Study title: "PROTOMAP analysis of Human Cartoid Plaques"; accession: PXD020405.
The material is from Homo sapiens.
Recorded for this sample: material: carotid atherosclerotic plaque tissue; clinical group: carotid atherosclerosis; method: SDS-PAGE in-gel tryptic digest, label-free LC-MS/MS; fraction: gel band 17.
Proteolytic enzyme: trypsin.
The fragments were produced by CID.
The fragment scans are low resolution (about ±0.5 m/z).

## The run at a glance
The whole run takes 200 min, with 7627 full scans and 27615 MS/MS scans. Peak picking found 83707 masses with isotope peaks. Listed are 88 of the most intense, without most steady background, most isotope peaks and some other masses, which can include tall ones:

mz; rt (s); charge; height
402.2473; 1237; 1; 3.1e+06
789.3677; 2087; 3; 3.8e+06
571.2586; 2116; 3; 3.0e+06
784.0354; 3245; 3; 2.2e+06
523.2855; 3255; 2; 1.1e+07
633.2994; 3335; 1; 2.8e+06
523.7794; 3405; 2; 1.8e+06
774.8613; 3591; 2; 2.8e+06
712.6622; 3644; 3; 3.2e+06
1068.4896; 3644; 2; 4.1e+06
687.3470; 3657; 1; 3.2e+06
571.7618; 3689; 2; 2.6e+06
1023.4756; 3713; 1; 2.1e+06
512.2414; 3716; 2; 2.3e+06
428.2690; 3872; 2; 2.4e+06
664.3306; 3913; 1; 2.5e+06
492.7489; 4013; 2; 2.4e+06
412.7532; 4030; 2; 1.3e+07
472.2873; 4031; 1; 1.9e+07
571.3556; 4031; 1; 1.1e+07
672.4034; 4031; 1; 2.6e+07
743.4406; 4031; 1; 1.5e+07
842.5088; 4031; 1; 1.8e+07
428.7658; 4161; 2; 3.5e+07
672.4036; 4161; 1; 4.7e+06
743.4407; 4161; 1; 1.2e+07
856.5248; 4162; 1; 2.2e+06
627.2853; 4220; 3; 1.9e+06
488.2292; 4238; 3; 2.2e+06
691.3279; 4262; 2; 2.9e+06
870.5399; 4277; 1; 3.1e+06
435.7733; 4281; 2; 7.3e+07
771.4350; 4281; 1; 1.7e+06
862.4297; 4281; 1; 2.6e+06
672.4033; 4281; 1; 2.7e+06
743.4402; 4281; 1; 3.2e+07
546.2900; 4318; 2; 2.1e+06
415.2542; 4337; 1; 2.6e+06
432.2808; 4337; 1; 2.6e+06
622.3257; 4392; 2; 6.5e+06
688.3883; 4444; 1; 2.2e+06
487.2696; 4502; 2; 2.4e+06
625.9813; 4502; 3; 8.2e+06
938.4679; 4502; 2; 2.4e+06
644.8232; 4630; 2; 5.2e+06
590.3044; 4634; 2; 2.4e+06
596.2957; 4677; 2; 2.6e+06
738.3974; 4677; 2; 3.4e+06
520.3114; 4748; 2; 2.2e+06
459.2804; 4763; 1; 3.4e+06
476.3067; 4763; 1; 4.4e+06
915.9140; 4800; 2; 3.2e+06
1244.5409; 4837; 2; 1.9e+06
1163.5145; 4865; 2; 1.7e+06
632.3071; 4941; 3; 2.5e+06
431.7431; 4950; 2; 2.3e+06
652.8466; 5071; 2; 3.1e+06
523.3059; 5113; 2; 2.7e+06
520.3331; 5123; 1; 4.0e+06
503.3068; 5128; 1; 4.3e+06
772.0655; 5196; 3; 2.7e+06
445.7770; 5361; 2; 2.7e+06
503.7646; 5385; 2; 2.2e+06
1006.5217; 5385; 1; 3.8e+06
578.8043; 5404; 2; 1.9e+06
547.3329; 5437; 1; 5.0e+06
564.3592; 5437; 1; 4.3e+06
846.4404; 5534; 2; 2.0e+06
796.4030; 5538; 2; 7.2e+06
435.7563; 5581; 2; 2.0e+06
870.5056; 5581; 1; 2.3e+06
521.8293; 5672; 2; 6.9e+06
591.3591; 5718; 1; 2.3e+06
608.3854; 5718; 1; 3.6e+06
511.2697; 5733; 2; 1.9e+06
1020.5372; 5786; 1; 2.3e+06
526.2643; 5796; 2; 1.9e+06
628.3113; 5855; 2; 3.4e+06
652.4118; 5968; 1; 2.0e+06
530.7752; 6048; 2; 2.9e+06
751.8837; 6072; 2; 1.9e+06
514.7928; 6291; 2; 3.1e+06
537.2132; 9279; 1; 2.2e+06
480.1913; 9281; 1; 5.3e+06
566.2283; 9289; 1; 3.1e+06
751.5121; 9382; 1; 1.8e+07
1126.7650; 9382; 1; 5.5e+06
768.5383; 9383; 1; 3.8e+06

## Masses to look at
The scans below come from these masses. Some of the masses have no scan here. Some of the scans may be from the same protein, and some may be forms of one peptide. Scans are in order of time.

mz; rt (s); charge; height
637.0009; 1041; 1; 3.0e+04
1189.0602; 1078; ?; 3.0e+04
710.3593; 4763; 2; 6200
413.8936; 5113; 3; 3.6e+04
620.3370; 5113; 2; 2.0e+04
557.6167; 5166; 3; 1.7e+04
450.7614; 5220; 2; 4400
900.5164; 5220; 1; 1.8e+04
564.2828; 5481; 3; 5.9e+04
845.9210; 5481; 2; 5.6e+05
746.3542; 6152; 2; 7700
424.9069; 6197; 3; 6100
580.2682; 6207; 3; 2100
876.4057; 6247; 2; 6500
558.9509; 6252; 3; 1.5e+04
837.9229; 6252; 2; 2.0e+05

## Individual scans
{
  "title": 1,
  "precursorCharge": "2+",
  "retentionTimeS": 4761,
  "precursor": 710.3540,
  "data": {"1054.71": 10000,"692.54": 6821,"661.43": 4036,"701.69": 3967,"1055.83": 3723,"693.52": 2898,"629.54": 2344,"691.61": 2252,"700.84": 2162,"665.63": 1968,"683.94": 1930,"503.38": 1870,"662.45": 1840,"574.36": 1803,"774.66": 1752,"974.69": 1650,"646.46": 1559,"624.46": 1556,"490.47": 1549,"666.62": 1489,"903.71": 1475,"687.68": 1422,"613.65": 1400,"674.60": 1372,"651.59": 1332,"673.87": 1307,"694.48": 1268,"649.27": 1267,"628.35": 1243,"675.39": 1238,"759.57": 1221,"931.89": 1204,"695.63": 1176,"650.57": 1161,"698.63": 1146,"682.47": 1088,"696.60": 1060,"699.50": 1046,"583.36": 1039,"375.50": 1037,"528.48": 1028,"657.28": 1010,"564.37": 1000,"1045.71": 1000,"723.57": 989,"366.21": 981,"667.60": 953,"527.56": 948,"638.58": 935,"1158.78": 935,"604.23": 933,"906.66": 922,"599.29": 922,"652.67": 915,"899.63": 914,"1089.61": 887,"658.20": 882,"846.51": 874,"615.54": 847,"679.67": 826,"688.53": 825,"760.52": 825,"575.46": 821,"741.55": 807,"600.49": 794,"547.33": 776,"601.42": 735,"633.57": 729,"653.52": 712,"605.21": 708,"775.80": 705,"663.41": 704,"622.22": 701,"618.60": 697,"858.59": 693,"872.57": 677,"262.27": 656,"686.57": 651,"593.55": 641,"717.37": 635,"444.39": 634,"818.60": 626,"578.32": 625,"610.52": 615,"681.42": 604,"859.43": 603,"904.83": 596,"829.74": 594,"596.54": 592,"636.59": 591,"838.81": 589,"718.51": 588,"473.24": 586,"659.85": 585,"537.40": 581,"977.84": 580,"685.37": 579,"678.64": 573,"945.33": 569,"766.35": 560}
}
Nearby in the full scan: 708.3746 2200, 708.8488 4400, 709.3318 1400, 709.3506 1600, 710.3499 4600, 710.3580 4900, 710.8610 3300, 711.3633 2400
Best match: TASADAELSAQLSR (0.90)
Peak annotations:
y6: 661.43
p-H2O++: 701.69
y4: 503.38
y6 13C: 662.45
y5: 574.36
y7: 774.66
y9: 974.69
b7: 646.46
y12++: 624.46
y8: 903.71
b7-H2O: 628.35
b8: 759.57
y3: 375.50
b11: 1045.71
b12: 1158.78
b10-H2O: 899.63
y10: 1089.61
b9: 846.51
y5 13C: 575.46
b8-H2O: 741.55
y7 13C: 775.80
y2: 262.27
a9: 818.60
y8 13C: 904.83

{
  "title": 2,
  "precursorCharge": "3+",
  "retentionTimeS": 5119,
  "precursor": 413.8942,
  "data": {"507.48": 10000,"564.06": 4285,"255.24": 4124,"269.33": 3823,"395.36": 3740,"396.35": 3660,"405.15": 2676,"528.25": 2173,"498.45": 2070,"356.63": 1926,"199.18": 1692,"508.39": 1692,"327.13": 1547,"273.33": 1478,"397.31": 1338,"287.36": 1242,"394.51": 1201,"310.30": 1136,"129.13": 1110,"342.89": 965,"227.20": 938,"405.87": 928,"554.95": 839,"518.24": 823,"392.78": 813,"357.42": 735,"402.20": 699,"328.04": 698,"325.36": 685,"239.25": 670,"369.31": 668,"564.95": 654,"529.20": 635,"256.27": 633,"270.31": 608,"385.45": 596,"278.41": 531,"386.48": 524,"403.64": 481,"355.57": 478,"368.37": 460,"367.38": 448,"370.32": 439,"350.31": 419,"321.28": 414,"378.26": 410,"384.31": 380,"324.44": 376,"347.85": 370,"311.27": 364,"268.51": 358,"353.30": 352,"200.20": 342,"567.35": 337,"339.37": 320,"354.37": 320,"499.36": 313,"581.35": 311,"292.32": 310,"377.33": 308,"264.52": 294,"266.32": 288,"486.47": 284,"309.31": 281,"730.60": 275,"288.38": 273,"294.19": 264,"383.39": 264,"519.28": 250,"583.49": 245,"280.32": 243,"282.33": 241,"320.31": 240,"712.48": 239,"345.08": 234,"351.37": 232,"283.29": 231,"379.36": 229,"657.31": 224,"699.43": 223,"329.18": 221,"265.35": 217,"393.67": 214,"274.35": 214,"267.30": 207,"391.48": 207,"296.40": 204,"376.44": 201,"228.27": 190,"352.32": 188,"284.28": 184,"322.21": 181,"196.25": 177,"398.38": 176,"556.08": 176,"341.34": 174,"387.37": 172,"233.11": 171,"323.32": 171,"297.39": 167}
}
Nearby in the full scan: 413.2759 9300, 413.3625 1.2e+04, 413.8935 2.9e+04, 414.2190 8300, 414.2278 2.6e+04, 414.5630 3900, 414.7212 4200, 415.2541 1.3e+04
Best match: LIKDLESM[Oxidation]FK (0.99)
Peak annotations:
y8++: 507.48
y9++: 564.06
y4: 528.25
y8-H2O++: 498.45
b6++: 356.63
a2: 199.18
a3: 327.13
y1-H2O: 129.13
b2: 227.20
y9-H2O++: 554.95
y4 13C: 529.20
y2: 294.19
b5: 583.49
b6: 712.48
y5: 657.31

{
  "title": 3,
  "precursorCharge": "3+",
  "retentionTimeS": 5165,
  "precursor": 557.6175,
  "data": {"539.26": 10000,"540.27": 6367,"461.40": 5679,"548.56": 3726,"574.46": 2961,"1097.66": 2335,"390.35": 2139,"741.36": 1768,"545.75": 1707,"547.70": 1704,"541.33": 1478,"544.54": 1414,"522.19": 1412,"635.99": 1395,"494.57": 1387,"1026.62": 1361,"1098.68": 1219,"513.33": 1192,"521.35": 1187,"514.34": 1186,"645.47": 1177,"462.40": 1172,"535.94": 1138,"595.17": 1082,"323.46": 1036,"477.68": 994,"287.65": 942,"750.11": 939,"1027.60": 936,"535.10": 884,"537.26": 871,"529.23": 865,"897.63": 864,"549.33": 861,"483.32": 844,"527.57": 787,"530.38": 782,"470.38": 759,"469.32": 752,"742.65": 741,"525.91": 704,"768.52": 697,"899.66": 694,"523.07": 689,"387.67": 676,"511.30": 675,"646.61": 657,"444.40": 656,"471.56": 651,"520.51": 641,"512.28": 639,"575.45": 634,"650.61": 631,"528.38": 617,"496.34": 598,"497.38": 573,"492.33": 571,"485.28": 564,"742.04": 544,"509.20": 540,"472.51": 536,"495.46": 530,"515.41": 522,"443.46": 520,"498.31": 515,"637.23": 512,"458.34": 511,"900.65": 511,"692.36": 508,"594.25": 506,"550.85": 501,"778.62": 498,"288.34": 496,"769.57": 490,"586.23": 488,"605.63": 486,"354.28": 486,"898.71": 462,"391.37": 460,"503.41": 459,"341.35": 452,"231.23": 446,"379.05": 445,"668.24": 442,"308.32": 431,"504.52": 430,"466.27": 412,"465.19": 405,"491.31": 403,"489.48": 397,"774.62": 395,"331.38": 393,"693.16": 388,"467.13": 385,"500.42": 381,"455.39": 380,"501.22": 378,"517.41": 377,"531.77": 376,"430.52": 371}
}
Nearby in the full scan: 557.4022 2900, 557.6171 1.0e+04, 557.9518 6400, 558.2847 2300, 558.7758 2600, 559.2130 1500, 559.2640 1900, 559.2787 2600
Best match: [Gln->pyro-Glu]-QELEREEEALASKR (0.99)
Peak annotations:
y4: 461.40
y5: 574.46
b9: 1097.66
y3: 390.35
b8: 1026.62
b9 13C: 1098.68
y6: 645.47
y4 13C: 462.40
y10++: 595.17
y6++: 323.46
b8 13C: 1027.60
b7: 897.63
b4: 483.32
b6: 768.52
y6 13C: 646.61
y5 13C: 575.45
b3: 354.28
b7 13C: 898.71
y3 13C: 391.37
b4-NH3: 466.27
y7: 774.62

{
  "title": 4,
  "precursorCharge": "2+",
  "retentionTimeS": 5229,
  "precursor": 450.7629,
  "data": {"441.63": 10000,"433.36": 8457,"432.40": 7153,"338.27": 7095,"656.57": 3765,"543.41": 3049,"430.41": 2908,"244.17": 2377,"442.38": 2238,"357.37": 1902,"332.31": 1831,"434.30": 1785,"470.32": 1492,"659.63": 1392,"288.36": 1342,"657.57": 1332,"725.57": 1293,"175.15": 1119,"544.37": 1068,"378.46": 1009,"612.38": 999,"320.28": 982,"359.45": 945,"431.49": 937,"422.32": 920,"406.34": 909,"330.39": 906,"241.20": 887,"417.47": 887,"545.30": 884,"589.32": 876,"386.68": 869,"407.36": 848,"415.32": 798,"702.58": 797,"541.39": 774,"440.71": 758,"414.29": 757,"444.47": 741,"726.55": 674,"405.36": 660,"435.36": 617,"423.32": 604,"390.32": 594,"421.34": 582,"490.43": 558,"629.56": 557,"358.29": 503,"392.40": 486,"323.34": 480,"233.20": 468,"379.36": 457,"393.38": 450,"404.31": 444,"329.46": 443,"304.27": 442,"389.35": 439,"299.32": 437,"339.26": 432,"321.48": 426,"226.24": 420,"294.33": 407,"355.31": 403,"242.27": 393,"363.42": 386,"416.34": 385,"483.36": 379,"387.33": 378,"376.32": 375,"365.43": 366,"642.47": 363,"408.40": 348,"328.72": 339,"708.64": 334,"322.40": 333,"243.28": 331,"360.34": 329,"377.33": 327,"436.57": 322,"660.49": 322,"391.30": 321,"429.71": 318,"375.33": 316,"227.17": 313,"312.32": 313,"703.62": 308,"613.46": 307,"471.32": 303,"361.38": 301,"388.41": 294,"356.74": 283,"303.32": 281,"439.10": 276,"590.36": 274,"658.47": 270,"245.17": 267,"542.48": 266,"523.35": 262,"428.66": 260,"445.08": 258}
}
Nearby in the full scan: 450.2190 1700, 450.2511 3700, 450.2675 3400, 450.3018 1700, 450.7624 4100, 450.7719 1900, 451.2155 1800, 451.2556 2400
Best match: DQLLAAIR via the M+1 peak (0.85)
Peak annotations:
p-H2O++: 441.63
y6: 656.57
y5: 543.41
y4: 430.41
b2: 244.17
b3: 357.37
b4: 470.32
y2: 288.36
y6 13C: 657.57
b7: 725.57
y1: 175.15
y5 13C: 544.37
b6: 612.38
y3: 359.45
y4 13C: 431.49
b5: 541.39
b7 13C: 726.55
b3 13C: 358.29
b2-H2O: 226.24
y3 13C: 360.34
b6 13C: 613.46
b4 13C: 471.32
b5 13C: 542.48

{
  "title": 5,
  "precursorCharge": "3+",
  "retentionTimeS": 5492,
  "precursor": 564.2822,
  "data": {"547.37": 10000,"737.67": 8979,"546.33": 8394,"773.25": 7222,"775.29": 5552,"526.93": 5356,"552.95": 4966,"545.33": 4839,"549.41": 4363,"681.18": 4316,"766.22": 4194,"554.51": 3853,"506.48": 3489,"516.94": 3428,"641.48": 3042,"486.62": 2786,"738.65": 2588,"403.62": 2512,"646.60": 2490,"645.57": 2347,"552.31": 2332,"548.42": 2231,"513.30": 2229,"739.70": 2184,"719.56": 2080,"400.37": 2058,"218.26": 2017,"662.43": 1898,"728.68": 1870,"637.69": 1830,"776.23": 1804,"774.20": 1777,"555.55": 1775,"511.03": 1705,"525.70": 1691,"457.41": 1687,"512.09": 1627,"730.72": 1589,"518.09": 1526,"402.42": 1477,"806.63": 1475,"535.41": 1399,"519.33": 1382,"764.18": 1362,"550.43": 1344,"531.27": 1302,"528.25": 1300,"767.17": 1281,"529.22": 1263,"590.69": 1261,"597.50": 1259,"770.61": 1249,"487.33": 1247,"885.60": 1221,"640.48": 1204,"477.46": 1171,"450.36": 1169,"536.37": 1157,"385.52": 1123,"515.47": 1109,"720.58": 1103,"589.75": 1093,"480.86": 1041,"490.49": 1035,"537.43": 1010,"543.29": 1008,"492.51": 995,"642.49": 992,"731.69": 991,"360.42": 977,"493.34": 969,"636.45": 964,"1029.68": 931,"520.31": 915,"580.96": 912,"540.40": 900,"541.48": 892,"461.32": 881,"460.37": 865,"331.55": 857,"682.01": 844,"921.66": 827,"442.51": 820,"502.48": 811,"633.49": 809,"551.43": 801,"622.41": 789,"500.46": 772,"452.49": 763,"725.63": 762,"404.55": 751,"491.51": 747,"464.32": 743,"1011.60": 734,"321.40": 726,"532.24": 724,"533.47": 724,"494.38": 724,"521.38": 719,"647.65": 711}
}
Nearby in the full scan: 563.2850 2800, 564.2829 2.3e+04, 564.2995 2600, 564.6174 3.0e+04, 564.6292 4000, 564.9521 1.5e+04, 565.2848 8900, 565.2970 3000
Best match: AAAGELQEDSGLM[Oxidation]ALAK (0.99)
Peak annotations:
b15++: 737.67
b16++: 773.25
y15++: 775.29
y5: 549.41
b14++: 681.18
b11-H2O++: 506.48
b7: 641.48
y12++: 646.60
b6: 513.30
y7: 719.56
b5: 400.37
y2: 218.26
y6: 662.43
y4: 402.42
y8: 806.63
y5 13C: 550.43
b8: 770.61
b9: 885.60
b11++: 515.47
y7 13C: 720.58
b7 13C: 642.49
b11: 1029.68
y9++: 461.32
y9: 921.66
y9-H2O++: 452.49
b11-H2O: 1011.60
b7++: 321.40

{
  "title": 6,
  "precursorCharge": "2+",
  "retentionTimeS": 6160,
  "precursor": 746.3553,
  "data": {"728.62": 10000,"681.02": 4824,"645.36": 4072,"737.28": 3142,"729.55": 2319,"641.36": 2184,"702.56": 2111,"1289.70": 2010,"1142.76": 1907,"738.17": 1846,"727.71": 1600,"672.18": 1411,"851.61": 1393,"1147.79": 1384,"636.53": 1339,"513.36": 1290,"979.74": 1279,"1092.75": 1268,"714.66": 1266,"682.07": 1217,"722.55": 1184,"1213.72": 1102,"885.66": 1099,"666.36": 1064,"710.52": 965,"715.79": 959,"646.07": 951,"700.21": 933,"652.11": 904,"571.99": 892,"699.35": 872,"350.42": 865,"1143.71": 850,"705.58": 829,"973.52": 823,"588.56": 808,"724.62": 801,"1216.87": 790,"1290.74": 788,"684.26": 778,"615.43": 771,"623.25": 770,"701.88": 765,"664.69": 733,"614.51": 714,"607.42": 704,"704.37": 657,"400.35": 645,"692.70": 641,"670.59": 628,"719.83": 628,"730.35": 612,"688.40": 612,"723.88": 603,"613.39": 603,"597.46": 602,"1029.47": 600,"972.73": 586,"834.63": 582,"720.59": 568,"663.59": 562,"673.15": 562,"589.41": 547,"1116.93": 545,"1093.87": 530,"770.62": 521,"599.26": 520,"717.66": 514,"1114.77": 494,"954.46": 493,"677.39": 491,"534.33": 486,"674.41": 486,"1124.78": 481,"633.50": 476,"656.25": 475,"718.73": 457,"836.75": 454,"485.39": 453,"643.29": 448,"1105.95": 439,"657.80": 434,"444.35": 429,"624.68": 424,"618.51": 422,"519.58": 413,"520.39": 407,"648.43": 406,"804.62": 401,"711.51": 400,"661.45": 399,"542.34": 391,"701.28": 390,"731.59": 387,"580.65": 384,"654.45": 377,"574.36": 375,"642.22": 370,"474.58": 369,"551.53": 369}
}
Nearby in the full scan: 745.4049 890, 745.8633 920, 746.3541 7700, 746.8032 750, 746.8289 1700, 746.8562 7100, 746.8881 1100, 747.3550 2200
Relative to scan 5, this peptide measures about 199.13 Da lighter. The peaks in common include that scan's b5, b6, b7, b8 and b9. Moved by the same mass: that scan's y5 to 350.42 (y3 here), y8 to 607.42 (y6 here), y9 to 722.55 (y7 here).
Best match: AAAGELQEDSGLM[Oxidation]AL (0.99)
Peak annotations:
p-H2O++: 737.28
b7: 641.36
b13: 1289.70
b12: 1142.76
y8: 851.61
b6: 513.36
y9: 979.74
y10: 1092.75
y7: 722.55
b9: 885.66
y3: 350.42
b12 13C: 1143.71
b13 13C: 1290.74
y6: 607.42
b5: 400.35
b10: 972.73
y10 13C: 1093.87
b8: 770.62
b12-H2O: 1124.78
a6: 485.39
b7 13C: 642.22

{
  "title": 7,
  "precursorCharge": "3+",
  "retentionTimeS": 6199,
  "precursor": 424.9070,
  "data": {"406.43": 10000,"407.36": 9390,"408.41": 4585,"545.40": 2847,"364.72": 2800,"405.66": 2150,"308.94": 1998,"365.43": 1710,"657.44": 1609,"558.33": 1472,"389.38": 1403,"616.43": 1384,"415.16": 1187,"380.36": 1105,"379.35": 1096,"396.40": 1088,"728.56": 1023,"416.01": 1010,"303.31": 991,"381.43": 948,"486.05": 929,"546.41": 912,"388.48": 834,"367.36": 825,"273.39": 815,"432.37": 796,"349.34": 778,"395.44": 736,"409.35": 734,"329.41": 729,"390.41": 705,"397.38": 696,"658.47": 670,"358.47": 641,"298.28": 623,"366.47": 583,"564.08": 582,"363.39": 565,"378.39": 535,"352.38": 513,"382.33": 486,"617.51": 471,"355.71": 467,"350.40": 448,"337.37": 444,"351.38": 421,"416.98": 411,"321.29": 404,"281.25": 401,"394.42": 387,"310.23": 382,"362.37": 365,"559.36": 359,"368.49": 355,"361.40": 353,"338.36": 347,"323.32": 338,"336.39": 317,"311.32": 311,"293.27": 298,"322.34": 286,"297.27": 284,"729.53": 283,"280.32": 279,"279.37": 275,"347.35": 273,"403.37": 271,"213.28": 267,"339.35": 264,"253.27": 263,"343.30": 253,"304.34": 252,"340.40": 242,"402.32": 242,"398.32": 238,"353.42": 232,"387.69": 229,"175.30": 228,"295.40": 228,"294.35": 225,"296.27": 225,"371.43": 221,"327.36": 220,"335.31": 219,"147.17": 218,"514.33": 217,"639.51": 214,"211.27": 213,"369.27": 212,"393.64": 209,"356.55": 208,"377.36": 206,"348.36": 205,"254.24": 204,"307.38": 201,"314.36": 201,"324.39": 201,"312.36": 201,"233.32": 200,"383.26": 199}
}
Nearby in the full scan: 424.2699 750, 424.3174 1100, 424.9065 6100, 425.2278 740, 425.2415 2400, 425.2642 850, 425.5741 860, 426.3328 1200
Best match: LSEIDVALEGVK (0.99)
Peak annotations:
y5: 545.40
b7++: 364.72
y6++: 308.94
b6: 657.44
b5: 558.33
y6: 616.43
b7: 728.56
y3: 303.31
b9++: 486.05
y5 13C: 546.41
y5++: 273.39
y4: 432.37
b6 13C: 658.47
y6 13C: 617.51
b5 13C: 559.36
b7 13C: 729.53
y1: 147.17

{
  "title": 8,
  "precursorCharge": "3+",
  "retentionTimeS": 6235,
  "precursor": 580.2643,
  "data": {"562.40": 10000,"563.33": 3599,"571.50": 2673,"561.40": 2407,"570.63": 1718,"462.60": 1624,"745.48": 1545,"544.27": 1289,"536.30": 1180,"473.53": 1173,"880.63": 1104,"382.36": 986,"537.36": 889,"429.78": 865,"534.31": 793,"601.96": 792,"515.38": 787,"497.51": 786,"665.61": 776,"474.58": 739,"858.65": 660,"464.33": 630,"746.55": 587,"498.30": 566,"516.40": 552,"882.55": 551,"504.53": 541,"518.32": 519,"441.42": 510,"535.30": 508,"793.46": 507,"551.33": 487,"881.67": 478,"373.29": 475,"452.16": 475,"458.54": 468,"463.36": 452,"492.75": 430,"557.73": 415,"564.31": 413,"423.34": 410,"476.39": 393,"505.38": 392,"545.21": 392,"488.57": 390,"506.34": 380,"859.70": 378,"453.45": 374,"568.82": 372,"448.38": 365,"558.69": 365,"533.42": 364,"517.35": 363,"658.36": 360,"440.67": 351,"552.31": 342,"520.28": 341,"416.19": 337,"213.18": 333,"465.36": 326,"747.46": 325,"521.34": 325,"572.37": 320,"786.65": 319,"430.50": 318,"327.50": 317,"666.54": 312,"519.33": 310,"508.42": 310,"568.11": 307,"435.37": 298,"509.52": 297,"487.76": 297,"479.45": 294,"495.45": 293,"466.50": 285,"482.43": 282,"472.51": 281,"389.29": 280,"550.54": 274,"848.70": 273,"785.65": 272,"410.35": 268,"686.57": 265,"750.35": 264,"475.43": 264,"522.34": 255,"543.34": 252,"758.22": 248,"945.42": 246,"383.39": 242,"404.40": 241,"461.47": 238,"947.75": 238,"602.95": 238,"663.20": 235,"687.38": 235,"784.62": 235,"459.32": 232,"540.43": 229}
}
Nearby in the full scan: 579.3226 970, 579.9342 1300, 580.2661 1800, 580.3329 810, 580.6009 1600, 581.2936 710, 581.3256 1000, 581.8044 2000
Best match: C[Carbamidomethyl]LDPC[Carbamidomethyl]VISQEIM[Oxidation]EK via the M+1 peak (0.50)
Peak annotations:
b6: 745.48
y4: 536.30
b8++: 473.53
y7: 880.63
b7++: 429.78
b7: 858.65
b6 13C: 746.55
y7 13C: 881.67
y3: 423.34
b7 13C: 859.70
b3: 389.29

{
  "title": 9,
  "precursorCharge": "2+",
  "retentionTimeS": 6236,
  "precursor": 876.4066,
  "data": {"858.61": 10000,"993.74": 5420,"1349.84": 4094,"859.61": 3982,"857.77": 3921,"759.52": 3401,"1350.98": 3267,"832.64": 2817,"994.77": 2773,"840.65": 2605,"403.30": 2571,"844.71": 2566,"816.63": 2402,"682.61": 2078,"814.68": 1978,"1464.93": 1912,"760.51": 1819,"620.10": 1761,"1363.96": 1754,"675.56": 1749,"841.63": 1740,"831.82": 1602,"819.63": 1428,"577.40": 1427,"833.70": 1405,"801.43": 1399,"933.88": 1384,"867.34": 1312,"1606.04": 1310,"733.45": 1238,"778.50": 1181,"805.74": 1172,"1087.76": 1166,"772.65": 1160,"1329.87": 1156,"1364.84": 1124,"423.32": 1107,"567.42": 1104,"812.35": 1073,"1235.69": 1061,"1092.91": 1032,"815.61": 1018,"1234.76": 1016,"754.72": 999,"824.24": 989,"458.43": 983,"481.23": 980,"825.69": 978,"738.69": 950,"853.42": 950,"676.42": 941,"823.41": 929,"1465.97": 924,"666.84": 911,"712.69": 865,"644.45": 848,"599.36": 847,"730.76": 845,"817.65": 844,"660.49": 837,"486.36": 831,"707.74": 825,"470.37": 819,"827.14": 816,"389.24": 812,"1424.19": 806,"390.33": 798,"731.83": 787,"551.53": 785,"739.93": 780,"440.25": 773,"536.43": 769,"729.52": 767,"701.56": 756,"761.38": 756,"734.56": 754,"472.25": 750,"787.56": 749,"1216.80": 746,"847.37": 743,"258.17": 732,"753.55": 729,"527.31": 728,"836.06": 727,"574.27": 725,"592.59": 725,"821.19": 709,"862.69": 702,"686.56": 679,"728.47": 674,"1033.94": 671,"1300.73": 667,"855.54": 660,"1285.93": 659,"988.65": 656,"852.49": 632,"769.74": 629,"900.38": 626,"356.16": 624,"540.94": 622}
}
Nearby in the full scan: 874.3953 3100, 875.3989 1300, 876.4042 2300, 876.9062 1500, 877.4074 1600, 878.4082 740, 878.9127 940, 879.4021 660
Best match: C[Propionamide]LDPC[Carbamidomethyl]VISQEIM[Oxidation]EK (0.60)
Peak annotations:
y8: 993.74
y11: 1349.84
b6: 759.52
y11 13C: 1350.98
y8 13C: 994.77
b3: 403.30
y12: 1464.93
b6 13C: 760.51
y11++: 675.56
b9: 1087.76
b11: 1329.87
y3: 423.32
y10-H2O: 1234.76
y12 13C: 1465.97
b5: 660.49
y4: 536.43
b10: 1216.80
y7-H2O: 862.69
b7-NH3: 855.54

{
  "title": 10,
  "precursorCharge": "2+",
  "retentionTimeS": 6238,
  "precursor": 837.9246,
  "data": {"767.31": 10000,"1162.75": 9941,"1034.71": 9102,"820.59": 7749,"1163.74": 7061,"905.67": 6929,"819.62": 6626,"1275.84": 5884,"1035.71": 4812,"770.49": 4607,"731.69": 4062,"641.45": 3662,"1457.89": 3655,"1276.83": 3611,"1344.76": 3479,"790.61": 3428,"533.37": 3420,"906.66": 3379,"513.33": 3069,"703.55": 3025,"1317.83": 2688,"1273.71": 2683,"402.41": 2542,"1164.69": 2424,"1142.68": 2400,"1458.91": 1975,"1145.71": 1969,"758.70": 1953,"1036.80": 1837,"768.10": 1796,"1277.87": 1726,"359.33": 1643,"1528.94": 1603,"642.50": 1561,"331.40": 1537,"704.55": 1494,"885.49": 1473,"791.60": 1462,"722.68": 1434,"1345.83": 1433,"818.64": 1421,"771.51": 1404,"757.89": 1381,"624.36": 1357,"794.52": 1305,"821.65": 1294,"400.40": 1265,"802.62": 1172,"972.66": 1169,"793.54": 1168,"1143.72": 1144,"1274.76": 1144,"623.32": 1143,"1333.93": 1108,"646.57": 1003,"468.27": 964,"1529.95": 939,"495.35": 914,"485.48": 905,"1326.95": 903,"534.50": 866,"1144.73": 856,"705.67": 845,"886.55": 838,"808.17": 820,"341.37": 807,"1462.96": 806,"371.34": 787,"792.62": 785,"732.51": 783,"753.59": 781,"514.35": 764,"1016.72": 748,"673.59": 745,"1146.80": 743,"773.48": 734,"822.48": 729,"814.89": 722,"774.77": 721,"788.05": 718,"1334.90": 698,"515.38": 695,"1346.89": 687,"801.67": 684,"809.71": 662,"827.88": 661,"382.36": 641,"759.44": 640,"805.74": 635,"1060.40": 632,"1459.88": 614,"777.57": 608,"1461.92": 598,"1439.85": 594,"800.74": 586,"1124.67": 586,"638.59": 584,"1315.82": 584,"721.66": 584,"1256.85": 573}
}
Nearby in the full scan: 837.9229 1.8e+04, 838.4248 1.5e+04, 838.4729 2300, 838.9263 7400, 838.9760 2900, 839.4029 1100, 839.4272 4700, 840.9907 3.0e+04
Compared with scan 5, this peptide measures about 15.99 Da lighter. Recurring here: scan 5's b5, b6, b7, b8, b9 and y4. Moved by the same mass: that scan's y5 to 533.37, y6 to 646.57, y7 to 703.55, y8 to 790.61, y9 to 905.67.
Best match: AAAGELQEDSGLMALAK (0.99)
Peak annotations:
y15++: 767.31
y11: 1162.75
y10: 1034.71
y11 13C: 1163.74
y9: 905.67
y12: 1275.84
y10 13C: 1035.71
b8: 770.49
y14++: 731.69
b7: 641.45
b15: 1457.89
y12 13C: 1276.83
b14: 1344.76
y8: 790.61
y5: 533.37
y9 13C: 906.66
b6: 513.33
y7: 703.55
b13: 1273.71
y4: 402.41
b12: 1142.68
b15 13C: 1458.91
y11-NH3: 1145.71
b16: 1528.94
b7 13C: 642.50
y3: 331.40
y7 13C: 704.55
b9: 885.49
y8 13C: 791.60
y14-H2O++: 722.68
b14 13C: 1345.83
b8 13C: 771.51
b7-NH3: 624.36
b5: 400.40
y16++: 802.62
b10: 972.66
b12 13C: 1143.72
b13 13C: 1274.76
y6: 646.57
b16 13C: 1529.95
b6-H2O: 495.35
a6: 485.48
y5 13C: 534.50
b9 13C: 886.55
b8-NH3: 753.59
b6 13C: 514.35
y10-H2O: 1016.72
y11-NH3 13C: 1146.80
y8-NH3: 773.48
b5-H2O: 382.36
y14: 1461.92
b15-H2O: 1439.85
b12-H2O: 1124.67
y12++: 638.59

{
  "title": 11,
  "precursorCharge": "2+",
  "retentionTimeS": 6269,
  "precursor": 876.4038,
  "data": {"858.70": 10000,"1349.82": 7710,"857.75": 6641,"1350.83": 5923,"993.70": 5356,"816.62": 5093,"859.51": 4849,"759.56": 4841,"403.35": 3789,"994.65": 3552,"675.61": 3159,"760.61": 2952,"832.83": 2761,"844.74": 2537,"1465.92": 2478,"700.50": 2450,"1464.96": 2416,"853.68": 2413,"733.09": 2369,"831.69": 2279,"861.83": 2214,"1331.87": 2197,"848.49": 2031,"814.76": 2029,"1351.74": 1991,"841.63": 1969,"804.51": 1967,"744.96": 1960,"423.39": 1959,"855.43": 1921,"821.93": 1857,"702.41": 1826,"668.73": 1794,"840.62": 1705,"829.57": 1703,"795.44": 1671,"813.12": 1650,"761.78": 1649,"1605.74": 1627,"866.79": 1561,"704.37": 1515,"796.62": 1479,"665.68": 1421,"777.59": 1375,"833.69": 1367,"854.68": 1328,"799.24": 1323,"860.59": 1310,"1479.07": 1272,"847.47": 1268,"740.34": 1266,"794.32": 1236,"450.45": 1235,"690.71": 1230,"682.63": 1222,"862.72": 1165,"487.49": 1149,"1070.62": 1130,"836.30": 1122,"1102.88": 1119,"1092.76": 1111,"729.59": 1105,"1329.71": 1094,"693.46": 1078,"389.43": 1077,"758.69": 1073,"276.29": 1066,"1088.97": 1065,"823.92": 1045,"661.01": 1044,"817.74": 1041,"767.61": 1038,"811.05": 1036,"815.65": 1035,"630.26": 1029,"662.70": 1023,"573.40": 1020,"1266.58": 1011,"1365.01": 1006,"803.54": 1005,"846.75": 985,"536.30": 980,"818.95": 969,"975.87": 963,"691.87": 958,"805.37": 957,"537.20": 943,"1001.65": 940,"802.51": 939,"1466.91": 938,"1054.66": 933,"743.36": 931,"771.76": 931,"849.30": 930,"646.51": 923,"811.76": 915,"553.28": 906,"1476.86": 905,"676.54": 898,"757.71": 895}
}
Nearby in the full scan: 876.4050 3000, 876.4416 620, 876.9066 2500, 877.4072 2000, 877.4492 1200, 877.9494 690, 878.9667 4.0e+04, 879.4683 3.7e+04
Best match: C[Carbamidomethyl]LDPC[Propionamide]VISQEIM[Oxidation]EK (0.40)
Peak annotations:
y8: 993.70
b6: 759.56
y8 13C: 994.65
b6 13C: 760.61
b13: 1605.74
y11++: 682.63
y9: 1092.76
b11: 1329.71
y2: 276.29
y10: 1266.58
y4: 536.30

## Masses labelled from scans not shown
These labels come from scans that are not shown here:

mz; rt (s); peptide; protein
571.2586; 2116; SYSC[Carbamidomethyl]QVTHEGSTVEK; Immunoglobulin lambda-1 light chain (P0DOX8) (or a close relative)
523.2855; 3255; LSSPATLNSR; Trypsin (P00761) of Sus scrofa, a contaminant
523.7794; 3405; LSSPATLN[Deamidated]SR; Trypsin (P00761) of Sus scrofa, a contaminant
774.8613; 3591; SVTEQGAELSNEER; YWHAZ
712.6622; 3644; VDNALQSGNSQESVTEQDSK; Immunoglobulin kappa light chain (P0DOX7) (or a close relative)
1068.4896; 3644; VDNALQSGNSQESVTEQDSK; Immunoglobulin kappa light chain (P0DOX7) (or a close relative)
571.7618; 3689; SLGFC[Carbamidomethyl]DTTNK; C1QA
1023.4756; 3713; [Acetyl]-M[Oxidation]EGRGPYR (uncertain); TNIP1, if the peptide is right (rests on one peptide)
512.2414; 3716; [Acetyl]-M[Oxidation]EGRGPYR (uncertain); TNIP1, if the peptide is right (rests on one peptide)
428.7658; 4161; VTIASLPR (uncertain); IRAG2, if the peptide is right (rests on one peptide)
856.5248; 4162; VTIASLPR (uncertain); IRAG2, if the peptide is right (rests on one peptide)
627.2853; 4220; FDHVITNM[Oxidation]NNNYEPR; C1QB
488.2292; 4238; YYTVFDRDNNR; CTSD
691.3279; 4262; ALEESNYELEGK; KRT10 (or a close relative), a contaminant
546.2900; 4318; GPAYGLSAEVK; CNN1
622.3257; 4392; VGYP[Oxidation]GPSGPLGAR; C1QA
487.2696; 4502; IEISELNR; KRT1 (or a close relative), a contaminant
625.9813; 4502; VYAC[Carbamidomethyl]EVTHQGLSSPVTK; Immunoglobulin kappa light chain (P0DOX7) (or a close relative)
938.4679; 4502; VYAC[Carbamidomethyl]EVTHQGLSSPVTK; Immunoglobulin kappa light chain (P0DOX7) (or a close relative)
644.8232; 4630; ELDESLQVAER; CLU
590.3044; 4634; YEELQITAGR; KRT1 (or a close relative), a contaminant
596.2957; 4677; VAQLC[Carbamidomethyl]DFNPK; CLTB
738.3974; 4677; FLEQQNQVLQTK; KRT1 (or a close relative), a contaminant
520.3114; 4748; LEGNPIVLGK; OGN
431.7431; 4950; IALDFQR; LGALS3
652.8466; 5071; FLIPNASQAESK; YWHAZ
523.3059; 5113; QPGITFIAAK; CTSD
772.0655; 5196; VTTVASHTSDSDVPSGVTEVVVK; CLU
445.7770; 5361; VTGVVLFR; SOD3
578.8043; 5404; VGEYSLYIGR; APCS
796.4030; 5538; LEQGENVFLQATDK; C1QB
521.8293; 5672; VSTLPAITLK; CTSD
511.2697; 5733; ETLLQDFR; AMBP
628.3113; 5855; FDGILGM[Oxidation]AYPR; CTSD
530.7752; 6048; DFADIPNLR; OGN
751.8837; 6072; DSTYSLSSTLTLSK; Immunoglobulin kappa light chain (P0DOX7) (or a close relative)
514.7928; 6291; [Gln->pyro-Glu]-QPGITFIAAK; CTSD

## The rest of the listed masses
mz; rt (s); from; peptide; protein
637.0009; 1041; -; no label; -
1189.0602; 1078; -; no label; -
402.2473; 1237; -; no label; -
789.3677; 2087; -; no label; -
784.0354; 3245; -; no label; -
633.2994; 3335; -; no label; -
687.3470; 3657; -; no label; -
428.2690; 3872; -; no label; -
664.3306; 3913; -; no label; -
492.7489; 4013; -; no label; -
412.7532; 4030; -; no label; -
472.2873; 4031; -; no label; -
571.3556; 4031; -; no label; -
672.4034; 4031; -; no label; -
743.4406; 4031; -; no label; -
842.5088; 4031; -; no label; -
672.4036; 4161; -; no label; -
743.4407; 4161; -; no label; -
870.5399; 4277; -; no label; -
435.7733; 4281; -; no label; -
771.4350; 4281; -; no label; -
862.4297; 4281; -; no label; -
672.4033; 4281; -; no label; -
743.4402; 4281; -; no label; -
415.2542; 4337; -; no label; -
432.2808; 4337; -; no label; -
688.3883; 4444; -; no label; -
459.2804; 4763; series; likely a PEG-type polymer or detergent, one of a series with steps of C2H4O; -
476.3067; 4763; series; likely a PEG-type polymer or detergent, one of a series with steps of C2H4O; -
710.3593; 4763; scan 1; TASADAELSAQLSR; EFHD1
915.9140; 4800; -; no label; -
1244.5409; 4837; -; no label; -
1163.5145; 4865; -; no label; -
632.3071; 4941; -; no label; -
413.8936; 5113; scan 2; LIKDLESM[Oxidation]FK; EFHD1
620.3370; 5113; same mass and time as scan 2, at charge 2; LIKDLESM[Oxidation]FK; EFHD1
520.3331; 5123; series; likely a PEG-type polymer or detergent, one of a series with steps of C2H4O; -
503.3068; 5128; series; likely a PEG-type polymer or detergent, one of a series with steps of C2H4O; -
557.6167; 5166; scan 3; [Gln->pyro-Glu]-QELEREEEALASKR; SMTN
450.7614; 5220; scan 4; DQLLAAIR via the M+1 peak; LMOD1
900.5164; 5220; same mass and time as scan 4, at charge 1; DQLLAAIR via the M+1 peak; LMOD1
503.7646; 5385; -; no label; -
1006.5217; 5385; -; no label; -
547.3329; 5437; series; likely a PEG-type polymer or detergent, one of a series with steps of C2H4O; -
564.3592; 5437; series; likely a PEG-type polymer or detergent, one of a series with steps of C2H4O; -
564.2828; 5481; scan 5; AAAGELQEDSGLM[Oxidation]ALAK; EFHD1
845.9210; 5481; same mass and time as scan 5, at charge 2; AAAGELQEDSGLM[Oxidation]ALAK; EFHD1
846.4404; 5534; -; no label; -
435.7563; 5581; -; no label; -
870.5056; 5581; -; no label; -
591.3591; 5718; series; likely a PEG-type polymer or detergent, one of a series with steps of C2H4O; -
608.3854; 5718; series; likely a PEG-type polymer or detergent, one of a series with steps of C2H4O; -
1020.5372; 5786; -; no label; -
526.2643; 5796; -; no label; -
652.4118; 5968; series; likely a PEG-type polymer or detergent, one of a series with steps of C2H4O; -
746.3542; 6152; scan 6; AAAGELQEDSGLM[Oxidation]AL; EFHD1
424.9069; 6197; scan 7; LSEIDVALEGVK; EFHD1
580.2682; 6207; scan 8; C[Carbamidomethyl]LDPC[Carbamidomethyl]VISQEIM[Oxidation]EK via the M+1 peak (uncertain); CFHR2, if the peptide is right
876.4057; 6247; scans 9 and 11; C[Propionamide]LDPC[Carbamidomethyl]VISQEIM[Oxidation]EK (uncertain); CFHR2, if the peptide is right
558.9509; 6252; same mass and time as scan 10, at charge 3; AAAGELQEDSGLMALAK; EFHD1
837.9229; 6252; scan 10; AAAGELQEDSGLMALAK; EFHD1
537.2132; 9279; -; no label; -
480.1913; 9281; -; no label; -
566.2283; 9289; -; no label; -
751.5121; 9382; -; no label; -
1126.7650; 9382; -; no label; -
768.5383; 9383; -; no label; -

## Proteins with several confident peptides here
- Scans 1, 2, 5, 6, 7 and 10: 5 peptides of EF-hand domain-containing protein D1 (EFHD1, Q9BUP0). These scans cover residues 48-61, 91-100 and 158-186 of its 239 residues.